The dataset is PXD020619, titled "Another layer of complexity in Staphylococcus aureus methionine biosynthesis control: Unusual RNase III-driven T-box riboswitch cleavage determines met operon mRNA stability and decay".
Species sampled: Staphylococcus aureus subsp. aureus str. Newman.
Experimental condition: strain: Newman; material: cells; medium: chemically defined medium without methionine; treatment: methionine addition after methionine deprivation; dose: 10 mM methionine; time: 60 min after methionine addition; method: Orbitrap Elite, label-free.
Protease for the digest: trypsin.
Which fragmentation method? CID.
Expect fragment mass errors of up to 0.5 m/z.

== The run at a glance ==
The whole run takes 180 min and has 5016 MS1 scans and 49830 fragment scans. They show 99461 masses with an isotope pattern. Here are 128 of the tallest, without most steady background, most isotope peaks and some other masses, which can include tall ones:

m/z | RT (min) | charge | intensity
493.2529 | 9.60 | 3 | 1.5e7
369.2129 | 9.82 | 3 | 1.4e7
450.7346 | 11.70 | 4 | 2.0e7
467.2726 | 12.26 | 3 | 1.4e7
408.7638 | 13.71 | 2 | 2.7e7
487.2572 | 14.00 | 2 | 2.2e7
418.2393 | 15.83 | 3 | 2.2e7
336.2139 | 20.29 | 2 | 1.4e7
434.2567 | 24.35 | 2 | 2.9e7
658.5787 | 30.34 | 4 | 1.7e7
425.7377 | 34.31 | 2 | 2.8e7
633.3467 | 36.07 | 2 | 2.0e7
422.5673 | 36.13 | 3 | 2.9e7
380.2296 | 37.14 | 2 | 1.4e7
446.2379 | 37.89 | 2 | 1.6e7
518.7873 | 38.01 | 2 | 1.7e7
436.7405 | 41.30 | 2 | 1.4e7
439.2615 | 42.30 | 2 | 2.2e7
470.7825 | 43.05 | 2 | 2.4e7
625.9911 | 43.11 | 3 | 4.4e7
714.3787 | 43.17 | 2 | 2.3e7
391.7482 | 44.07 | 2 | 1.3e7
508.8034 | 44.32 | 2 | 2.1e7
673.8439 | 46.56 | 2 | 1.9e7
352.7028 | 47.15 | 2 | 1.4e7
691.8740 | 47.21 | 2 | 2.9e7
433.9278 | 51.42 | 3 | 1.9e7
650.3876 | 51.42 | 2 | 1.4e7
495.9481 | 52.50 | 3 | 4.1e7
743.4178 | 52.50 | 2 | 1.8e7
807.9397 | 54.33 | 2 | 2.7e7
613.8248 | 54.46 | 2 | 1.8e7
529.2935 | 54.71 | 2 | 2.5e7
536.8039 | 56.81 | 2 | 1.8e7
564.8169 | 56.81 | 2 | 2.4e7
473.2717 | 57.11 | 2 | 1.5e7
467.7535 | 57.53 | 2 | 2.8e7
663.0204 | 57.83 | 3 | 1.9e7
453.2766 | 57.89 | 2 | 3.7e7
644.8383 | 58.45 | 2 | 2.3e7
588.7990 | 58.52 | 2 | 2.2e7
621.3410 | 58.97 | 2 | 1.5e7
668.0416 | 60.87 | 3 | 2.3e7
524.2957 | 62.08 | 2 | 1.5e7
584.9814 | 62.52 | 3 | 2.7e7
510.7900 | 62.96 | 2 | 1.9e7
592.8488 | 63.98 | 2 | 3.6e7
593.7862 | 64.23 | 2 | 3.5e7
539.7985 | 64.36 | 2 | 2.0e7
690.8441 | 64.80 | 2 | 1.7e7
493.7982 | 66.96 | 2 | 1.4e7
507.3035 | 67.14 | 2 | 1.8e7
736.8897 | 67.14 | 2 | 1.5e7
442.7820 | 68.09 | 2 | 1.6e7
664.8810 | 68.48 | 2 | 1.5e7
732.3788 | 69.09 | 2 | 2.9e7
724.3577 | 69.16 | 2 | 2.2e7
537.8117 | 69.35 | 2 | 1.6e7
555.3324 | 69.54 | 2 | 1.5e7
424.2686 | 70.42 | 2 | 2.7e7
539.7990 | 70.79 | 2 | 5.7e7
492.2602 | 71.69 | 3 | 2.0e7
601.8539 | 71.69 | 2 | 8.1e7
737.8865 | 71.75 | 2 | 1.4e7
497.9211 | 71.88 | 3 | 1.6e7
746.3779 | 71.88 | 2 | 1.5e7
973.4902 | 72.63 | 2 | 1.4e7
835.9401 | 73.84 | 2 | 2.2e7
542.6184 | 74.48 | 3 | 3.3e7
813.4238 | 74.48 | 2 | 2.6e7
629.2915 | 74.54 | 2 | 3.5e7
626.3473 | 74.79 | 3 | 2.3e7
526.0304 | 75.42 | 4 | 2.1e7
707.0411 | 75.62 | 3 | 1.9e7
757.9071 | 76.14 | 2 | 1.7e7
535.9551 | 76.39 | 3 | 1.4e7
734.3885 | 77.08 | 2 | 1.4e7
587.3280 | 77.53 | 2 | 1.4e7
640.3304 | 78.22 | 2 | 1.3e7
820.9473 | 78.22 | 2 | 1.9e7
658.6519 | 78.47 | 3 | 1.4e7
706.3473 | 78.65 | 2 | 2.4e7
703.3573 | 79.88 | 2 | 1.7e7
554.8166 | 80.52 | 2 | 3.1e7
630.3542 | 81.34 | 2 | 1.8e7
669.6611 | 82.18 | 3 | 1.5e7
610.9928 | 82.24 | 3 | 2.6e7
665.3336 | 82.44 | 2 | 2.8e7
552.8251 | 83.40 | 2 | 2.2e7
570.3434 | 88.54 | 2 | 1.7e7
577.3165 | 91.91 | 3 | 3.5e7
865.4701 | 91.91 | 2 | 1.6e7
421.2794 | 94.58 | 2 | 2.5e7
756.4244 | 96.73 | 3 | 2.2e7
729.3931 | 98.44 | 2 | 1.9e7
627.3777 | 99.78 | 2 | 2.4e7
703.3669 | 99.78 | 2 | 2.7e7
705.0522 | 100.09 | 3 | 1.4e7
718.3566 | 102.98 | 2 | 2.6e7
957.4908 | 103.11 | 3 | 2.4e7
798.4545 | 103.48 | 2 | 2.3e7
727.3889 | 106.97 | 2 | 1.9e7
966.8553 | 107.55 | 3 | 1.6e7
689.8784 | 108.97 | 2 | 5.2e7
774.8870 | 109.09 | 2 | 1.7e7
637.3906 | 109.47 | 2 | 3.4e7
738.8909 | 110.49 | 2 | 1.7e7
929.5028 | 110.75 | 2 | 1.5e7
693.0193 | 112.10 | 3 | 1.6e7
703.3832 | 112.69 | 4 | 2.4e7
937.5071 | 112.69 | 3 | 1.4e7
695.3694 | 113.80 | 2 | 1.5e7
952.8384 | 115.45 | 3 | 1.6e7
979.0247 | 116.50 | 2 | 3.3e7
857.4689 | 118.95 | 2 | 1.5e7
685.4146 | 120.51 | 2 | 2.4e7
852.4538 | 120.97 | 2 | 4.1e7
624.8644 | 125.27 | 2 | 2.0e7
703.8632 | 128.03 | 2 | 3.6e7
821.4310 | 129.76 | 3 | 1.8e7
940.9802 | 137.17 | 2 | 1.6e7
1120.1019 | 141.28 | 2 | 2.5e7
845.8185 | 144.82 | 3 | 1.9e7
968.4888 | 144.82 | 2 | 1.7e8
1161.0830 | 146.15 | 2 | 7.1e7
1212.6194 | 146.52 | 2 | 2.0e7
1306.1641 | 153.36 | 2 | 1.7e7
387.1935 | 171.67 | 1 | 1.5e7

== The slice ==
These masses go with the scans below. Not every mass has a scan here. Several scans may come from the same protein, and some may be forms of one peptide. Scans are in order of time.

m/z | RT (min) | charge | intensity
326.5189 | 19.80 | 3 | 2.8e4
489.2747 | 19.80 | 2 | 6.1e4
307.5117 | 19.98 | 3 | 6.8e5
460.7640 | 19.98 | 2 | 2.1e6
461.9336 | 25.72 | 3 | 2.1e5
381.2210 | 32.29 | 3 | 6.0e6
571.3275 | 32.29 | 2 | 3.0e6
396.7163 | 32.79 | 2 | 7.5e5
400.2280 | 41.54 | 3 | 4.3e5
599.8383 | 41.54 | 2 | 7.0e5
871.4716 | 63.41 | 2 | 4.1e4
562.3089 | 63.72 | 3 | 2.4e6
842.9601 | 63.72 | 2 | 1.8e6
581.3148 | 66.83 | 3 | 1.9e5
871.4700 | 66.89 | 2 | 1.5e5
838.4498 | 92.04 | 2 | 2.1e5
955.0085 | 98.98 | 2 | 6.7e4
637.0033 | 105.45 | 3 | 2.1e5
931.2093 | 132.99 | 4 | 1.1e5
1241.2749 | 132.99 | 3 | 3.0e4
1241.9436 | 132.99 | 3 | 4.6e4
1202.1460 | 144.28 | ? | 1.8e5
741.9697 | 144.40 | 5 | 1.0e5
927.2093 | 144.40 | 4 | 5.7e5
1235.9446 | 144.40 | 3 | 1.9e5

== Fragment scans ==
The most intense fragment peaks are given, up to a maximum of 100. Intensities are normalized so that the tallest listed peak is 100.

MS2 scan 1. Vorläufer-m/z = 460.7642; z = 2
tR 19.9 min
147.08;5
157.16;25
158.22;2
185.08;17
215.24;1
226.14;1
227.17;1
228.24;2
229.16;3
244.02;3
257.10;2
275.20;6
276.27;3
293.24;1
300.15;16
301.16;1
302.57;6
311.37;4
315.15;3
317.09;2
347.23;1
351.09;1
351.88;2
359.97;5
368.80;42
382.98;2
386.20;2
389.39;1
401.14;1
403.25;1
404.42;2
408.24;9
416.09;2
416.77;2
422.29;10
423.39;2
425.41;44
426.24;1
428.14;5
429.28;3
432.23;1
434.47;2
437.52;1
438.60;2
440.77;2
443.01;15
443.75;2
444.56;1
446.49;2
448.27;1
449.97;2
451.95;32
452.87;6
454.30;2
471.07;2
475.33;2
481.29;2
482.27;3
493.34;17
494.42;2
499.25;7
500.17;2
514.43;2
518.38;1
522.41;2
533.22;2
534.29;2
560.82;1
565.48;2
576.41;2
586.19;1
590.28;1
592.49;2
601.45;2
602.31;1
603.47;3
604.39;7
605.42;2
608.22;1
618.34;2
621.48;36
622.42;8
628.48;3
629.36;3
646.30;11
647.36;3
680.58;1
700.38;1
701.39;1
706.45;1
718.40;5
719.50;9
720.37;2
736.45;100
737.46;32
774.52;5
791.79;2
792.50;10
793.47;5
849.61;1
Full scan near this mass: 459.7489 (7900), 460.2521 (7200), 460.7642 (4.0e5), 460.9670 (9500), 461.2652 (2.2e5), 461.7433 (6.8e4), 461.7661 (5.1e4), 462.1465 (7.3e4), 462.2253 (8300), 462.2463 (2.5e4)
Peak identities: 147.08 y1 +K; 275.20 y2 +K; 422.29 y3 +F; 493.34 y4 +A; 621.48 y5 +Q; 736.45 y6 +D; 368.80 y6 2+; 425.41 y7 2+ +L; 185.08 b2 +AL; 300.15 b3 +D; 428.14 b4 +Q; 499.25 b5 +A; 646.30 b6 +F; 774.52 b7 +K; 257.10 y2-H2O; 604.39 y5-NH3; 718.40 y6-H2O; 482.27 b5-NH3; 629.36 b6-NH3; 157.16 a2; 451.95 parent-H2O 2+; 423.39 y3 M+1; 494.42 y4 M+1; 500.17 b5 M+1; 605.42 y5-NH3 M+1; 622.42 y5 M+1; 647.36 b6 M+1; 737.46 y6 M+1
Interpretation: ALDQAFKK (99%)
Source protein: Trigger factor (tig, P66934)

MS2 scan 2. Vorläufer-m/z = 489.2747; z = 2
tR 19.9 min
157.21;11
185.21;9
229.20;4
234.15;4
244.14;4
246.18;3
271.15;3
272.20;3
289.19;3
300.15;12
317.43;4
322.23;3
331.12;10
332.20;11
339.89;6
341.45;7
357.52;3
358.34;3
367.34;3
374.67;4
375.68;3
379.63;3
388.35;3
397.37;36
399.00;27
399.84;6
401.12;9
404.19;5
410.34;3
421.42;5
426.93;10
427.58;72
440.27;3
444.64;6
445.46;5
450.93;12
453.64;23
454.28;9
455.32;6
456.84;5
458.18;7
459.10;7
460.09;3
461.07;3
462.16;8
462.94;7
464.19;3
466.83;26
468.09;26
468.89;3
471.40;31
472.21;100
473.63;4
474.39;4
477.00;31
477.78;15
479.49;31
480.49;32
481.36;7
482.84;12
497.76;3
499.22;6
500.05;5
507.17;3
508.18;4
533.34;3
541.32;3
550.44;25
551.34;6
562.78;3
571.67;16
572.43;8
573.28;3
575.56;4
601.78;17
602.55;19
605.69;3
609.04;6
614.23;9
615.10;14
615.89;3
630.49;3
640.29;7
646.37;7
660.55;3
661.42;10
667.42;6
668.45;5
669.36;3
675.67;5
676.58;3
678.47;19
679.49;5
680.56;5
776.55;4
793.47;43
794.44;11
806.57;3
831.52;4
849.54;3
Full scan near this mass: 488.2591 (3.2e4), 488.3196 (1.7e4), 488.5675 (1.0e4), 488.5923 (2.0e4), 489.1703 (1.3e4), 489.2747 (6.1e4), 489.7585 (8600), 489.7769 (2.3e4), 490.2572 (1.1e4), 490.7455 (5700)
Relative to scan 1, the neutral mass is about 57.02 Da heavier. Recurring here: that scan's b2, b3, b5 and b6. Shifted by that mass: scan 1's b7 to 831.52, y2 to 332.20, y3 to 479.49, y4 to 550.44, y5 to 678.47.
Peak identities: 332.20 y2 +K(+57.02)K; 479.49 y3 +F; 550.44 y4 +A; 678.47 y5 +Q; 793.47 y6 +D; 397.37 y6 2+; 185.21 b2 +AL; 300.15 b3 +D; 499.22 b5 +QA; 646.37 b6 +F; 831.52 b7 +K(+57.02); 661.42 y5-NH3; 410.34 b4-H2O; 157.21 a2; 480.49 parent-H2O 2+; 551.34 y4 M+1; 679.49 y5 M+1; 794.44 y6 M+1
Interpretation: ALDQAFK(+57.02)K (90%)
Source protein: Trigger factor (tig, P66934)

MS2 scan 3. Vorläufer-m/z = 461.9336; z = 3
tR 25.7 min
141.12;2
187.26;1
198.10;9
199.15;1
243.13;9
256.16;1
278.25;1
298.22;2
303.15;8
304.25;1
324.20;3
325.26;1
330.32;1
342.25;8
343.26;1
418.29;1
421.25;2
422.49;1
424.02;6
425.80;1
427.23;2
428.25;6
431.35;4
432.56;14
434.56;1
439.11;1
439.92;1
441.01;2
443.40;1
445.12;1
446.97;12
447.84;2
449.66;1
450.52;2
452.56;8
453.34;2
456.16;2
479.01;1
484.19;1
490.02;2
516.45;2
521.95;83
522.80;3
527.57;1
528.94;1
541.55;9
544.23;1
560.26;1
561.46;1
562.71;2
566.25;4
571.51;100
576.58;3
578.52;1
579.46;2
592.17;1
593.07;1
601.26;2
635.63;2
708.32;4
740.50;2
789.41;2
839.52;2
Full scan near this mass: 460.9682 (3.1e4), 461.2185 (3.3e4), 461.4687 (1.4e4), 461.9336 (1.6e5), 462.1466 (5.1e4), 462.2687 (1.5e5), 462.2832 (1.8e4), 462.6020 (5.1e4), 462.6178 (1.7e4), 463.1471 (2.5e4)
Peak identities: 303.15 y2 +QR; 789.41 y6; 521.95 y8 2+ +PR; 571.51 y9 2+ +V; 424.02 y10 3+ +K; 243.13 b2 +(+57.02)-GK; 342.25 b3 +V; 541.55 b9 2+; 324.20 b3-H2O; 421.25 b4-H2O
Interpretation: (+57.02)-GKVPRPIFEQR (80%); else GK(+57.02)VPRPIFEQR (5%)
Same sequence; the site is what is uncertain.
Source protein: Trigger factor (tig, P66934)

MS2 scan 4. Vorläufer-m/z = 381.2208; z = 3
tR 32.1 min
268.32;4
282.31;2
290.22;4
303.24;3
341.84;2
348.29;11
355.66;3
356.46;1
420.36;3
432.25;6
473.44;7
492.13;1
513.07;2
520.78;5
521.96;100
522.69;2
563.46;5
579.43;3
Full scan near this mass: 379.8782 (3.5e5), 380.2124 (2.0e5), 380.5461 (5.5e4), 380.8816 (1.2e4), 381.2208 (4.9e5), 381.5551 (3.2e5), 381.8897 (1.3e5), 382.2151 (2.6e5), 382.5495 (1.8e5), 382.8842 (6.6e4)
Peak identities: 303.24 y2 +QR; 432.25 y3 +E; 579.43 y4 +F; 290.22 y4 2+; 473.44 y7 2+ +RPI; 521.96 y8 2+ +P; 348.29 y8 3+; 563.46 b5; 420.36 b7 2+ +FE
Interpretation: VPRPIFEQR (99%)
Source protein: Trigger factor (tig, P66934)

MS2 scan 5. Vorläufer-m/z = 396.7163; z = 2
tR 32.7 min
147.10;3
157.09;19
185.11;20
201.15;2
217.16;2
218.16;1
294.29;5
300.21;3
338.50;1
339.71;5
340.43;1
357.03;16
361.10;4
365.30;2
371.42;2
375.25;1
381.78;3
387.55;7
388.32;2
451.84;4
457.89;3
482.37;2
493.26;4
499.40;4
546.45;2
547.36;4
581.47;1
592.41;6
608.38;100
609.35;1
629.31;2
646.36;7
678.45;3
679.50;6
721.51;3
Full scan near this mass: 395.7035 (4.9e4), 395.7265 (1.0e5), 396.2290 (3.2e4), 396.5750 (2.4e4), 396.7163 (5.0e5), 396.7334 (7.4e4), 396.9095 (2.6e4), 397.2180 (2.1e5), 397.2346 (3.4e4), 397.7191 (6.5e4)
Compared with scan 1, this peptide measures about 128.10 Da lighter. The peaks in common include that scan's b2, b3, b5, b6 and y1. Shifted by that mass: that scan's y3 to 294.29 (y2 here), y4 to 365.30 (y3 here), y5 to 493.26 (y4 here), y6 to 608.38 (y5 here).
Peak identities: 147.10 y1 +K; 294.29 y2 +F; 365.30 y3 +A; 493.26 y4 +Q; 608.38 y5 +D; 721.51 y6 +L; 185.11 b2 +AL; 300.21 b3 +D; 499.40 b5 +QA; 646.36 b6 +F; 157.09 a2; 609.35 y5 M+1
Interpretation: ALDQAFK (99%)
Source protein: Trigger factor (tig, P66934)

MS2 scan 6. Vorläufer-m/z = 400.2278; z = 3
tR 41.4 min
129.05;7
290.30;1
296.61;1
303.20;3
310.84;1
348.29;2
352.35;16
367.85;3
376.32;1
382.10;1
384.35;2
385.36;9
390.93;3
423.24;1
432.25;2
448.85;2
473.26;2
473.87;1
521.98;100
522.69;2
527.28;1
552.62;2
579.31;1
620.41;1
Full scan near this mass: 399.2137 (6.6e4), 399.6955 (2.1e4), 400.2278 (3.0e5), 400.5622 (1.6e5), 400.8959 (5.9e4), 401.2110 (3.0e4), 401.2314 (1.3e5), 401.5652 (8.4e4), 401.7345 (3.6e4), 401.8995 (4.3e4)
Compared with scan 4, this peptide measures about 57.02 Da heavier. The peaks in common include that scan's y2, y3, y7 2+ and y8 2+. Shifted by that mass, divided by the ion's charge: that scan's b7 2+ to 448.85.
Peak identities: 303.20 y2 +QR; 432.25 y3 +E; 473.26 y7 2+; 521.98 y8 2+ +P; 448.85 b7 2+; 129.05 a1
Interpretation: (+57.02)-VPRPIFEQR (85%)
Source protein: Trigger factor (tig, P66934)

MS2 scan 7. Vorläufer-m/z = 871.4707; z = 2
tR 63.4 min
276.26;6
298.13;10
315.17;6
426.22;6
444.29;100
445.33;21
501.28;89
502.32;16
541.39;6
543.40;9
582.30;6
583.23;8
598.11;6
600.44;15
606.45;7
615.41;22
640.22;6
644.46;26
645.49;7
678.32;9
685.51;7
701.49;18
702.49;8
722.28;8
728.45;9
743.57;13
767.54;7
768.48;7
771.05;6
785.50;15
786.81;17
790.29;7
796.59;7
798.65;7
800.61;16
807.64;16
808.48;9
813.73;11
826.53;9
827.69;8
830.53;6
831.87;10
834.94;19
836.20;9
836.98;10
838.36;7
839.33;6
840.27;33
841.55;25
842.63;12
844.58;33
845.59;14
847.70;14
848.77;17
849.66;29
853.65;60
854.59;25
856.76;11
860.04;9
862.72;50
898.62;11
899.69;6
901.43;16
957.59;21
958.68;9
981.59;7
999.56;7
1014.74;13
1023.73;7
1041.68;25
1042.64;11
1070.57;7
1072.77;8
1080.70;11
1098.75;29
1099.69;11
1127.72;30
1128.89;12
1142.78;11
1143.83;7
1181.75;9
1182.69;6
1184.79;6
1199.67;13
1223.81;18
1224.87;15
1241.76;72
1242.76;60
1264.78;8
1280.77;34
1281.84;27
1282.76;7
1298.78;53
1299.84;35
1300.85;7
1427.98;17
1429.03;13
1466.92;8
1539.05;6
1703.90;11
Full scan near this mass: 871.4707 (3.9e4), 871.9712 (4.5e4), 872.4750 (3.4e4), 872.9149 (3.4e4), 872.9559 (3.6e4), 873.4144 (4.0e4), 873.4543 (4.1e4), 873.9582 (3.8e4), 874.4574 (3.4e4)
Peak identities: nothing assigned
Interpretation: no peptide assigned

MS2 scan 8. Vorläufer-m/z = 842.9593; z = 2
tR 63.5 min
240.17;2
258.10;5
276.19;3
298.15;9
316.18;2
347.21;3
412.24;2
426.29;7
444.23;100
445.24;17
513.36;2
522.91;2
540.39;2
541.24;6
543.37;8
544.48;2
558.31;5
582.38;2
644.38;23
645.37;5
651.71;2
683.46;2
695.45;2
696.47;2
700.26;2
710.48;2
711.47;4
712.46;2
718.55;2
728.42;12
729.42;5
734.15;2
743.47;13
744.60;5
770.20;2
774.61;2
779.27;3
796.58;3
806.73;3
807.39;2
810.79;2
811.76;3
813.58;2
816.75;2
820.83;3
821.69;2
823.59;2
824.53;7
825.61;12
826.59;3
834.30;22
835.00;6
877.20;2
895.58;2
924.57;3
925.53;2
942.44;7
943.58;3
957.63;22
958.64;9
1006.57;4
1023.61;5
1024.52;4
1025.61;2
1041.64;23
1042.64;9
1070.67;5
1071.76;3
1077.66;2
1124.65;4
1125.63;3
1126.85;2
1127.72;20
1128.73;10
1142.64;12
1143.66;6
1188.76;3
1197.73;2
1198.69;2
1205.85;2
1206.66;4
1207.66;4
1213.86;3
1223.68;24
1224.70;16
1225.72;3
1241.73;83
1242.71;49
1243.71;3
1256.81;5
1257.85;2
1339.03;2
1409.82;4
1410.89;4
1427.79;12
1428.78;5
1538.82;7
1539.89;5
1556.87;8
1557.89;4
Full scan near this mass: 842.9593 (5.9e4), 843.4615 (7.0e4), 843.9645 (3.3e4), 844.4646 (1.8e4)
Peak identities: 276.19 y2 +EK; 347.21 y3 +A; 444.23 y4 +P; 543.37 y5 +V; 644.38 y6 +T; 743.47 y7 +V; 957.63 y9 +LT; 1070.67 y10 +L; 1127.72 y11 +G; 1256.81 y12 +E; 1427.79 y14 +GN; 1556.87 y15 +E; 558.31 b5; 728.42 b7 +GL; 942.44 b9 +LT; 1041.64 b10 +V; 1142.64 b11 +T; 1241.73 b12 +V; 426.29 y4-H2O; 240.17 b2-H2O; 298.15 b3-NH3; 412.24 b4-NH3; 540.39 b5-H2O; 541.24 b5-NH3; 711.47 b7-NH3; 824.53 b8-NH3; 924.57 b9-H2O; 1023.61 b10-H2O; 1124.65 b11-H2O; 1223.68 b12-H2O; 834.30 parent-H2O 2+; 445.24 y4 M+1; 544.48 y5 M+1; 645.37 y6 M+1; 729.42 b7 M+1; 744.60 y7 M+1; 943.58 b9 M+1; 958.64 y9 M+1; 1042.64 b10 M+1; 1071.76 y10 M+1; 1128.73 y11 M+1; 1143.66 b11 M+1; 1242.71 b12 M+1; 1257.85 y12 M+1; 1428.78 y14 M+1; 1557.89 y15 M+1
Interpretation: KEGNEGLLTVTVPAEK (99%)
Source protein: Trigger factor (tig, P66934)

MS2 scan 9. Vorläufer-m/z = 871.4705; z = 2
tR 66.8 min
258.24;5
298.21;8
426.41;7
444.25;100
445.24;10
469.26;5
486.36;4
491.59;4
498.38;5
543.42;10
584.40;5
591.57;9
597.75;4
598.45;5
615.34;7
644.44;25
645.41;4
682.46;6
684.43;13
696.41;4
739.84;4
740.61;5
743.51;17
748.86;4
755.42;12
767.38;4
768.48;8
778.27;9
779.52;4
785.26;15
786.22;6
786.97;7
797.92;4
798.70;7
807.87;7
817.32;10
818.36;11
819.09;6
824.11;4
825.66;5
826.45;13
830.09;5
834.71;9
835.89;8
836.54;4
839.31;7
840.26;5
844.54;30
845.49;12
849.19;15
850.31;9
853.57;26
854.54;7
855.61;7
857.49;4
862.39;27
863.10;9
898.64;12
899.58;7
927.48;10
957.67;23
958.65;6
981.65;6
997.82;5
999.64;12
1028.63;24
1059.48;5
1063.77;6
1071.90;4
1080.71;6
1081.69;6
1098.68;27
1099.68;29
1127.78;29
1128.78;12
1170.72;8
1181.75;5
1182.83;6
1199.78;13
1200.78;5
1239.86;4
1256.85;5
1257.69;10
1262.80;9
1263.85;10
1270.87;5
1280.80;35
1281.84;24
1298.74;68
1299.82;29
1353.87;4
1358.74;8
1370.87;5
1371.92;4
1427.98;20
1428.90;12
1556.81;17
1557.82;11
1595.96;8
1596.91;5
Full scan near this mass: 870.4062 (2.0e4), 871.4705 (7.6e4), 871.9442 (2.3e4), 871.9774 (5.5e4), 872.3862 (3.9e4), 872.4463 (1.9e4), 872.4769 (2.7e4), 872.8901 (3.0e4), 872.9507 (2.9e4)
Against scan 8, this peptide measures about 57.02 Da heavier. The peaks in common include scan 8's y5, y6, y7, y9, y11, y12, y14 and y15. Shifted by that mass: scan 8's b5 to 615.34, b9 to 999.64, b10 to 1098.68, b11 to 1199.78, b12 to 1298.74.
Peak identities: 444.25 y4; 543.42 y5 +V; 644.44 y6 +T; 743.51 y7 +V; 844.54 y8 +T; 957.67 y9 +L; 1127.78 y11 +GL; 1256.85 y12 +E; 1370.87 y13 +N; 1427.98 y14 +G; 1556.81 y15 +E; 486.36 b4; 615.34 b5 +E; 898.64 b8 +GLL; 999.64 b9 +T; 1098.68 b10 +V; 1199.78 b11 +T; 1298.74 b12 +V; 1595.96 b15 +PAE; 258.24 y2-H2O; 426.41 y4-H2O; 826.45 y8-H2O; 1353.87 y13-NH3; 298.21 b2-NH3; 469.26 b4-NH3; 598.45 b5-NH3; 767.38 b7-H2O; 768.48 b7-NH3; 981.65 b9-H2O; 1080.71 b10-H2O; 1081.69 b10-NH3; 1181.75 b11-H2O; 1280.80 b12-H2O; 1270.87 a12; 862.39 parent-H2O 2+; 445.24 y4 M+1; 645.41 y6 M+1; 845.49 y8 M+1; 899.58 b8 M+1; 958.65 y9 M+1; 1128.78 y11 M+1; 1200.78 b11 M+1; 1281.84 b12-H2O M+1; 1299.82 b12 M+1; 1371.92 y13 M+1; 1428.90 y14 M+1; 1557.82 y15 M+1; 1596.91 b15 M+1
Interpretation: (+57.02)-KEGNEGLLTVTVPAEK (70%); else K(+57.02)EGNEGLLTVTVPAEK (5%)
Same sequence; the site is what is uncertain.
Source protein: Trigger factor (tig, P66934), if the peptide is right

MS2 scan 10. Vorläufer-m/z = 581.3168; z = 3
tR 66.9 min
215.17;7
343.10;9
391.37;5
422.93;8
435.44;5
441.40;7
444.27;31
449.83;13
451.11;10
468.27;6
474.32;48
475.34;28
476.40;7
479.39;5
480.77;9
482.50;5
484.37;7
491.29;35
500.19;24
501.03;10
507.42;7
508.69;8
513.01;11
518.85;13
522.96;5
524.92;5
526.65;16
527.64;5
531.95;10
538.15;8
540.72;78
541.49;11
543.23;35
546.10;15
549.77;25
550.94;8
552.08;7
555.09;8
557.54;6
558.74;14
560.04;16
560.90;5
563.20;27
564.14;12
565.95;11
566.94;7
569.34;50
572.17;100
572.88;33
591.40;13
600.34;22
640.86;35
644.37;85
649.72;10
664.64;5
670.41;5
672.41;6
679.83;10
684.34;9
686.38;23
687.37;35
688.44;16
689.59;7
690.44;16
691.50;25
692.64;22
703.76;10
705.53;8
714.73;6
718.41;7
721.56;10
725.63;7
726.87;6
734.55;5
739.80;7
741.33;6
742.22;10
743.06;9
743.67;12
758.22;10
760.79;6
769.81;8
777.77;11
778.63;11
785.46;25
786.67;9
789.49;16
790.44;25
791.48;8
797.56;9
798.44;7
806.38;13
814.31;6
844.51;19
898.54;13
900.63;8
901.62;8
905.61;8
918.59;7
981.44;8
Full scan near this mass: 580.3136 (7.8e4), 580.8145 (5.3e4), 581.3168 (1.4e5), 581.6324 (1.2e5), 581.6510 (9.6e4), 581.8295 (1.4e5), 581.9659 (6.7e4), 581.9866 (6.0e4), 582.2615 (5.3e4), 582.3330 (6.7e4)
Peak identities: 444.27 y4; 543.23 y5 +V; 644.37 y6 +T; 844.51 y8 +TV; 422.93 y8 2+; 479.39 y9 2+ +L; 686.38 y13 2+; 672.41 b6; 785.46 b7 +L; 898.54 b8 +L; 449.83 b8 2+; 500.19 b9 2+ +T; 549.77 b10 2+ +V; 600.34 b11 2+ +T; 468.27 b4-H2O; 491.29 b9-H2O 2+; 640.86 b12-H2O 2+
Interpretation: (+57.02)-KEGNEGLLTVTVPAEK (35%); else K(+57.02)EGNEGLLTVTVPAEK (15%); else KEGNE(+57.02)GLLTVTVPAEK (5%); else KE(+57.02)GNEGLLTVTVPAEK (5%)
Same sequence; the site is what is uncertain.
Source protein: Trigger factor (tig, P66934), if the peptide is right

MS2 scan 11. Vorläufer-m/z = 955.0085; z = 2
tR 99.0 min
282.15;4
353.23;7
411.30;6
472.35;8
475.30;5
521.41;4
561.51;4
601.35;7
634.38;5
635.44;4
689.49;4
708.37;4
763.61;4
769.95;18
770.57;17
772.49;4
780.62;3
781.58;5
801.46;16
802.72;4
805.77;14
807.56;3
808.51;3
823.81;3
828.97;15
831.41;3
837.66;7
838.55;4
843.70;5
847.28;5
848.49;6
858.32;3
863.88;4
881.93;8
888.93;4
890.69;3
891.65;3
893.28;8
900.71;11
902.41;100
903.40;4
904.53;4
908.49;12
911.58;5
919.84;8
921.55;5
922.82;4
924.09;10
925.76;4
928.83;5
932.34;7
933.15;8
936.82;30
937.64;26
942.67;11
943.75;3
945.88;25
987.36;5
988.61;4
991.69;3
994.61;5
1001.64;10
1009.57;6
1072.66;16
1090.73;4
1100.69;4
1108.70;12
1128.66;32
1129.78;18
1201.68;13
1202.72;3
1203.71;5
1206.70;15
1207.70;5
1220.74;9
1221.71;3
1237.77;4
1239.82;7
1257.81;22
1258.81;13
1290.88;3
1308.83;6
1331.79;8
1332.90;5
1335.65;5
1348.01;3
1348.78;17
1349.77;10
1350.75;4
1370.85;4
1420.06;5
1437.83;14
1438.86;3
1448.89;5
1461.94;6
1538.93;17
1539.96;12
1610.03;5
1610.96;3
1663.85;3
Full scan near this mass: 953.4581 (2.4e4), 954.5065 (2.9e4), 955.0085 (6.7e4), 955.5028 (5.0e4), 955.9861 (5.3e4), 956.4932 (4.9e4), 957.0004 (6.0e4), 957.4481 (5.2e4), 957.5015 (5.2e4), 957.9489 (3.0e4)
Peak identities: 472.35 y4; 601.35 y5 +E; 801.46 y7 +TV; 900.71 y8 +V; 1001.64 y9 +T; 1072.66 y10 +A; 1201.68 y11 +E; 1348.78 y12 +F; 1461.94 y13 +I; 561.51 b5; 708.37 b6 +F; 908.49 b8 +EA; 1009.57 b9 +T; 1108.70 b10 +V; 1308.83 b12 +TV; 1437.83 b13 +E; 1663.85 b15 +PE; 1331.79 y12-NH3; 945.88 parent-H2O 2+; 1202.72 y11 M+1; 1332.90 y12-NH3 M+1; 1349.77 y12 M+1; 1438.86 b13 M+1
Interpretation: GKDFIFEATVTVEPEVK (90%)
Source protein: Trigger factor (tig, P66934)

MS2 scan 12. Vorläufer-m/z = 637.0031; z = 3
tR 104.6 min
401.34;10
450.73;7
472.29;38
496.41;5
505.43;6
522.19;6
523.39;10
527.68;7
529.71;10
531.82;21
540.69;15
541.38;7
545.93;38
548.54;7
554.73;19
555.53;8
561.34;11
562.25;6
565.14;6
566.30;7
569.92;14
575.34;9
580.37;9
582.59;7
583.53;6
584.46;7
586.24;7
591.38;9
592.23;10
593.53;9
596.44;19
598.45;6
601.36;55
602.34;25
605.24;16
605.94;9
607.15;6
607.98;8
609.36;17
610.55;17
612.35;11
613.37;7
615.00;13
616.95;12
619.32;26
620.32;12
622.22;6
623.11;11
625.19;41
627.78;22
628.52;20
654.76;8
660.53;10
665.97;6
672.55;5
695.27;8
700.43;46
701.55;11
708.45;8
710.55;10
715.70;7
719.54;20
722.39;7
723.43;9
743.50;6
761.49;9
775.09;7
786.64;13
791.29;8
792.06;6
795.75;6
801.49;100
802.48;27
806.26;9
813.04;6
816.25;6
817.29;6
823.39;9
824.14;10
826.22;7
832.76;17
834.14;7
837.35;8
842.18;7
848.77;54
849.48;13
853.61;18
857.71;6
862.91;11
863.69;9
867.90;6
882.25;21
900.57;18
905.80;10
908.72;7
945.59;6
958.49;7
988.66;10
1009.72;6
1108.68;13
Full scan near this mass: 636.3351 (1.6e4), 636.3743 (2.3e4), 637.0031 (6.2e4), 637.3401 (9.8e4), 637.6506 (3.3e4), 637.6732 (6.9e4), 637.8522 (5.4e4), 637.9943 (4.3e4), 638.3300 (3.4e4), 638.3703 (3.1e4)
The same neutral mass as scan 11, at another charge, but 6 min later. Shared peaks include scan 11's b5, b6, b10, y4, y5, y7 and y8.
Peak identities: 472.29 y4; 601.36 y5 +E; 700.43 y6 +V; 801.49 y7 +T; 900.57 y8 +V; 561.34 b5; 708.45 b6 +F; 505.43 b9 2+ +EAT; 1108.68 b10 +V; 554.73 b10 2+; 719.54 b13 2+ +TVE; 882.25 b16 2+ +PEV; 545.93 b10-H2O 2+; 710.55 b13-H2O 2+; 602.34 y5 M+1; 701.55 y6 M+1; 802.48 y7 M+1
Interpretation: GKDFIFEATVTVEPEVK (99%)
Source protein: Trigger factor (tig, P66934)

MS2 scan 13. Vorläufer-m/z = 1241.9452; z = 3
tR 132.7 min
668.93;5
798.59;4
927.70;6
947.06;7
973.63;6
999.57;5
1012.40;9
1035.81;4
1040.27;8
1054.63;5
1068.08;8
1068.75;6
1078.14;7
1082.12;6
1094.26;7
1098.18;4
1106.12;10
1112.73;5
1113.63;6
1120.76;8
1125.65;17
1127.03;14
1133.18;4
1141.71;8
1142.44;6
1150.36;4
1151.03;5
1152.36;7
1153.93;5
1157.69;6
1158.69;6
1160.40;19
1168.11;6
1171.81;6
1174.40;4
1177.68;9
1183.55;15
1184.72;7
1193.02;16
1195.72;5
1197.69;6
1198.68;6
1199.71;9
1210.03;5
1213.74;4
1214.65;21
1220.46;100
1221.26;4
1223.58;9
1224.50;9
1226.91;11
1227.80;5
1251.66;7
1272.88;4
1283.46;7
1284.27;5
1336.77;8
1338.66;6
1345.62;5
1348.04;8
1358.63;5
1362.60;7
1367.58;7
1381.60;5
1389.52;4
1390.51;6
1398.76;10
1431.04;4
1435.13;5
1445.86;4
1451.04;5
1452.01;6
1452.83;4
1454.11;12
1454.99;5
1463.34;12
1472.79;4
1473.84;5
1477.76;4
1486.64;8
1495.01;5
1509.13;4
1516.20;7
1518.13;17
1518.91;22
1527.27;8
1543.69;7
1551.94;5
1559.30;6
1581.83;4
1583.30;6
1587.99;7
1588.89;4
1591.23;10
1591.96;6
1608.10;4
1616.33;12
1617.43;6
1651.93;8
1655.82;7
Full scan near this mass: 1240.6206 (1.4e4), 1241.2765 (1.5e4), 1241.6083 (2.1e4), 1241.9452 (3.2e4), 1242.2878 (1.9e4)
Peak identities: 999.57 y9; 1112.73 y10 +L; 1199.71 y11 +S; 1336.77 y12 +H; 1183.55 y21 2+; 1226.91 y22 2+ +S; 1398.76 y25 2+ +TEL; 1463.34 y26 2+ +E; 1527.27 y27 2+ +Q; 1591.23 y28 2+ +K; 1157.69 b10; 1472.79 b13 +LSD; 1616.33 b29 2+; 1127.03 b30 3+ +M(+15.99); 1193.02 b32 3+ +VV; 1454.11 y26-H2O 2+; 1518.13 y27-H2O 2+
Interpretation: GLEIEKQETELSDDELQ(+0.98)EAIDHSLGHLAEM(+15.99)VVK via the M+1 peak (80%)
Source protein: Trigger factor (tig, P66934), if the peptide is right

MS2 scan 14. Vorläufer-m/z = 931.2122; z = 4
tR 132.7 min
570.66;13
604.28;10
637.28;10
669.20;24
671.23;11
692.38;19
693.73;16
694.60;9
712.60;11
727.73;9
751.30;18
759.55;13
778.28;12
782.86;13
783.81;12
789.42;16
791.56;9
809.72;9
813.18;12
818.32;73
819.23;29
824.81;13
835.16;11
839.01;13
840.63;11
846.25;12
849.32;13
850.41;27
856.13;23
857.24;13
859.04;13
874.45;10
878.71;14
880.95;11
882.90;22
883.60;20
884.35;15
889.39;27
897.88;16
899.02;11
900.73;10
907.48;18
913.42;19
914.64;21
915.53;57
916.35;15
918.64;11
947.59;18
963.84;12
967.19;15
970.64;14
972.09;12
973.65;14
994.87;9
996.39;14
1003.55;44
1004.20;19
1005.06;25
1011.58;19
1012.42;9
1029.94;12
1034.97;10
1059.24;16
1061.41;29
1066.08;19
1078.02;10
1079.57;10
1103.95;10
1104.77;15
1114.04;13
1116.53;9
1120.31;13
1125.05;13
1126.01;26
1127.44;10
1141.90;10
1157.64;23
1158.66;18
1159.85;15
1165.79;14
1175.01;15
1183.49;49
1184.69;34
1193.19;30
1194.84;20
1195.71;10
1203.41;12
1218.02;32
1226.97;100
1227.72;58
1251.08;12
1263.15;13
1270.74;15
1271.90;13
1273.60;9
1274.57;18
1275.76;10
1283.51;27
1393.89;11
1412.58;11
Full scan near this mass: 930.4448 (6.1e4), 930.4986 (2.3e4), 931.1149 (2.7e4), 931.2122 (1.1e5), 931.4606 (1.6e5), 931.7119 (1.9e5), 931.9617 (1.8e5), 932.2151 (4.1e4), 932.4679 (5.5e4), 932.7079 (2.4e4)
Peak identities: 692.38 y6; 1003.55 y18 2+; 1183.49 y21 2+ +DDE; 1226.97 y22 2+ +S; 1157.64 b10; 1270.74 b11 +L; 915.53 b16 2+; 1079.57 b19 2+ +QEA; 818.32 y22 3+ or y15 2+; 1158.66 b10 M+1; 1271.90 b11 M+1
Interpretation: GLEIEKQETELSDDELQEAIDHSLGHLAEM(+15.99)VVK (99%)
Source protein: Trigger factor (tig, P66934)

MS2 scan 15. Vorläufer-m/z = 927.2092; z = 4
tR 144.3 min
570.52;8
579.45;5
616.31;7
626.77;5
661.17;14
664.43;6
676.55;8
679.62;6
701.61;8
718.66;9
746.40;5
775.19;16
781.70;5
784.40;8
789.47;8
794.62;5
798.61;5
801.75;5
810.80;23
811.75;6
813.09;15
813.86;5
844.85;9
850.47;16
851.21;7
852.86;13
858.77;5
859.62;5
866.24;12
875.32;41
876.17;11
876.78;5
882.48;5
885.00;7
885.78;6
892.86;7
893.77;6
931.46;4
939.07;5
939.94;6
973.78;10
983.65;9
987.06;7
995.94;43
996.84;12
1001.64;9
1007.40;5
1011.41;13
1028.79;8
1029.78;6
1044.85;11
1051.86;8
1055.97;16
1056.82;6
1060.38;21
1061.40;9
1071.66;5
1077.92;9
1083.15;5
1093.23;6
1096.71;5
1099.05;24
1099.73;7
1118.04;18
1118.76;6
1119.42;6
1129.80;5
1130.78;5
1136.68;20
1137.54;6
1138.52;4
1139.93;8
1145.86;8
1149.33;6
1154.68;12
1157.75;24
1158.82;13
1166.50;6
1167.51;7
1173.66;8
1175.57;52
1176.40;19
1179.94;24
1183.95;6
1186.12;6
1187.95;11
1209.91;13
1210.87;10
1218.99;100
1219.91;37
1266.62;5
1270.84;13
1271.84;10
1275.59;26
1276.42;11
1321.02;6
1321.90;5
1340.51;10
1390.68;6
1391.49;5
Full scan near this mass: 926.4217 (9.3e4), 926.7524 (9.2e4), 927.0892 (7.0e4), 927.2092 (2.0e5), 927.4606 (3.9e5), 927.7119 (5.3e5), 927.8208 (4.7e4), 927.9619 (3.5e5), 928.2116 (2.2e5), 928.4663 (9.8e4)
Compared with scan 14, this peptide measures about 16.01 Da lighter. Shared peaks include scan 14's b10 and b11. Moved by the same mass, divided by the ion's charge: scan 14's y6 to 676.55, y18 2+ to 995.94, y21 2+ to 1175.57, y22 2+ to 1218.99.
Peak identities: 676.55 y6; 789.47 y7 +L; 983.65 y9 +GH; 1096.71 y10 +L; 718.66 y13 2+ +DHS; 775.19 y14 2+ +I; 875.32 y16 2+ +EA; 939.07 y17 2+ +Q; 995.94 y18 2+ +L; 1060.38 y19 2+ +E; 1118.04 y20 2+ +D; 1175.57 y21 2+ +D; 1218.99 y22 2+ +S; 1275.59 y23 2+ +L; 1157.75 b10; 1270.84 b11 +L; 1158.82 b10 M+1; 1271.84 b11 M+1
Interpretation: GLEIEKQETELSDDELQEAIDHSLGHLAEMVVK (99%)
Source protein: Trigger factor (tig, P66934)

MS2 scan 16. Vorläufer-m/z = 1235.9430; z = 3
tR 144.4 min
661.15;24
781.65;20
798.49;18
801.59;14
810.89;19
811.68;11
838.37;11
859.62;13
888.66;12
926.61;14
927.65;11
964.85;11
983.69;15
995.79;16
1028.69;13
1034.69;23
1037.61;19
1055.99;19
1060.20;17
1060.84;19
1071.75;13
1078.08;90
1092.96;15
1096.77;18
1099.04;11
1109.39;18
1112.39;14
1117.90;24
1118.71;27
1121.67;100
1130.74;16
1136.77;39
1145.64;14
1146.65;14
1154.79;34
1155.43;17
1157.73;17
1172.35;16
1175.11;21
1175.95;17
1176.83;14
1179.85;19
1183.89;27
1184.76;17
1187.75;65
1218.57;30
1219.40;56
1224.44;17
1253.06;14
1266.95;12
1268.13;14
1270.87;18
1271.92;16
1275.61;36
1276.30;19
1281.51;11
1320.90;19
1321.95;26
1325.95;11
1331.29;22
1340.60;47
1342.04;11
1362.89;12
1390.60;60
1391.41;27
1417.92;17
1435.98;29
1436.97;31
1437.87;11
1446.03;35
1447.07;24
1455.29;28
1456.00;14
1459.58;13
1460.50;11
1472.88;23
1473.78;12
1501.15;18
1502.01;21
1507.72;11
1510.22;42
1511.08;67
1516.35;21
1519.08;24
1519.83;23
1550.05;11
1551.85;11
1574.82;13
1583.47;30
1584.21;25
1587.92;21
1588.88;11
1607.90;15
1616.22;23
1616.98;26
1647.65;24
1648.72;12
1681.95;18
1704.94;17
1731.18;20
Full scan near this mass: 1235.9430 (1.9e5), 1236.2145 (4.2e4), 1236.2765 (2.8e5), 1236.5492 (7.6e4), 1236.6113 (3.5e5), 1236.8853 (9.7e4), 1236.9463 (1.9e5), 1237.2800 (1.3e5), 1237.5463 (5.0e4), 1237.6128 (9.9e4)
Same neutral mass as scan 15, at another charge and at about the same time. The peaks in common include that scan's y9, y10, y18 2+, y19 2+, y20 2+, y21 2+, y22 2+ and y23 2+.
Peak identities: 926.61 y8; 983.69 y9 +G; 1096.77 y10 +L; 1320.90 y12 +HS; 995.79 y18 2+; 1060.20 y19 2+ +E; 1117.90 y20 2+ +D; 1175.11 y21 2+ +D; 1218.57 y22 2+ +S; 1275.61 y23 2+ +L; 1519.08 y27 2+; 798.49 b7; 1340.60 b12-NH3; 1390.60 b25 2+ or y25 2+
Interpretation: GLEIEKQETELSDDELQEAIDHSLGHLAEMVVK (99%)
Source protein: Trigger factor (tig, P66934)

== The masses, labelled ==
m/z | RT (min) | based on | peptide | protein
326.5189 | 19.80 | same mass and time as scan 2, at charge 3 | ALDQAFK(+57.02)K | tig
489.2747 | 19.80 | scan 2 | ALDQAFK(+57.02)K | tig
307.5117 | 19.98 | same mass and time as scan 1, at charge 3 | ALDQAFKK | tig
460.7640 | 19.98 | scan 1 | ALDQAFKK | tig
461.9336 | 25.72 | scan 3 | (+57.02)-GKVPRPIFEQR (site uncertain) | tig
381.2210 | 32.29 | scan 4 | VPRPIFEQR | tig
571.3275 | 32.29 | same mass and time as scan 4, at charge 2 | VPRPIFEQR | tig
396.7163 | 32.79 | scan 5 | ALDQAFK | tig
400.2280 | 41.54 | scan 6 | (+57.02)-VPRPIFEQR | tig
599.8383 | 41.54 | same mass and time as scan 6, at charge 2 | (+57.02)-VPRPIFEQR | tig
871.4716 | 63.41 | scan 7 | unlabelled | -
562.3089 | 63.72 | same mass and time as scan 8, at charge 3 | KEGNEGLLTVTVPAEK | tig
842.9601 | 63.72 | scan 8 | KEGNEGLLTVTVPAEK | tig
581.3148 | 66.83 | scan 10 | (+57.02)-KEGNEGLLTVTVPAEK (only a guess) | tig, if the peptide is right
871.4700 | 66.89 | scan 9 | (+57.02)-KEGNEGLLTVTVPAEK (uncertain) | tig, if the peptide is right
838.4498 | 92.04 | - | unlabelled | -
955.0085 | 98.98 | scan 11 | GKDFIFEATVTVEPEVK | tig
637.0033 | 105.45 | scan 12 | GKDFIFEATVTVEPEVK | tig
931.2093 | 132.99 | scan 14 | GLEIEKQETELSDDELQEAIDHSLGHLAEM(+15.99)VVK | tig
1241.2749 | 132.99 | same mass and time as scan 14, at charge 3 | GLEIEKQETELSDDELQEAIDHSLGHLAEM(+15.99)VVK | tig
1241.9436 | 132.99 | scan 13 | GLEIEKQETELSDDELQ(+0.98)EAIDHSLGHLAEM(+15.99)VVK via the M+1 peak (uncertain) | tig, if the peptide is right
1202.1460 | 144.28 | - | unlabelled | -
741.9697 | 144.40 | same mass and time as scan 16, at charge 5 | GLEIEKQETELSDDELQEAIDHSLGHLAEMVVK | tig
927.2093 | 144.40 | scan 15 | GLEIEKQETELSDDELQEAIDHSLGHLAEMVVK | tig
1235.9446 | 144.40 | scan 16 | GLEIEKQETELSDDELQEAIDHSLGHLAEMVVK | tig

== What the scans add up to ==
- Scans 1, 2, 3, 4, 5, 6, 8, 11, 12, 14, 15 and 16: 7 peptides of Trigger factor (tig, P66934). These scans cover residues 8-23, 27-34, 47-57, 101-117 and 123-155 of its 433 residues. Scans 9, 10 and 13 may belong here too.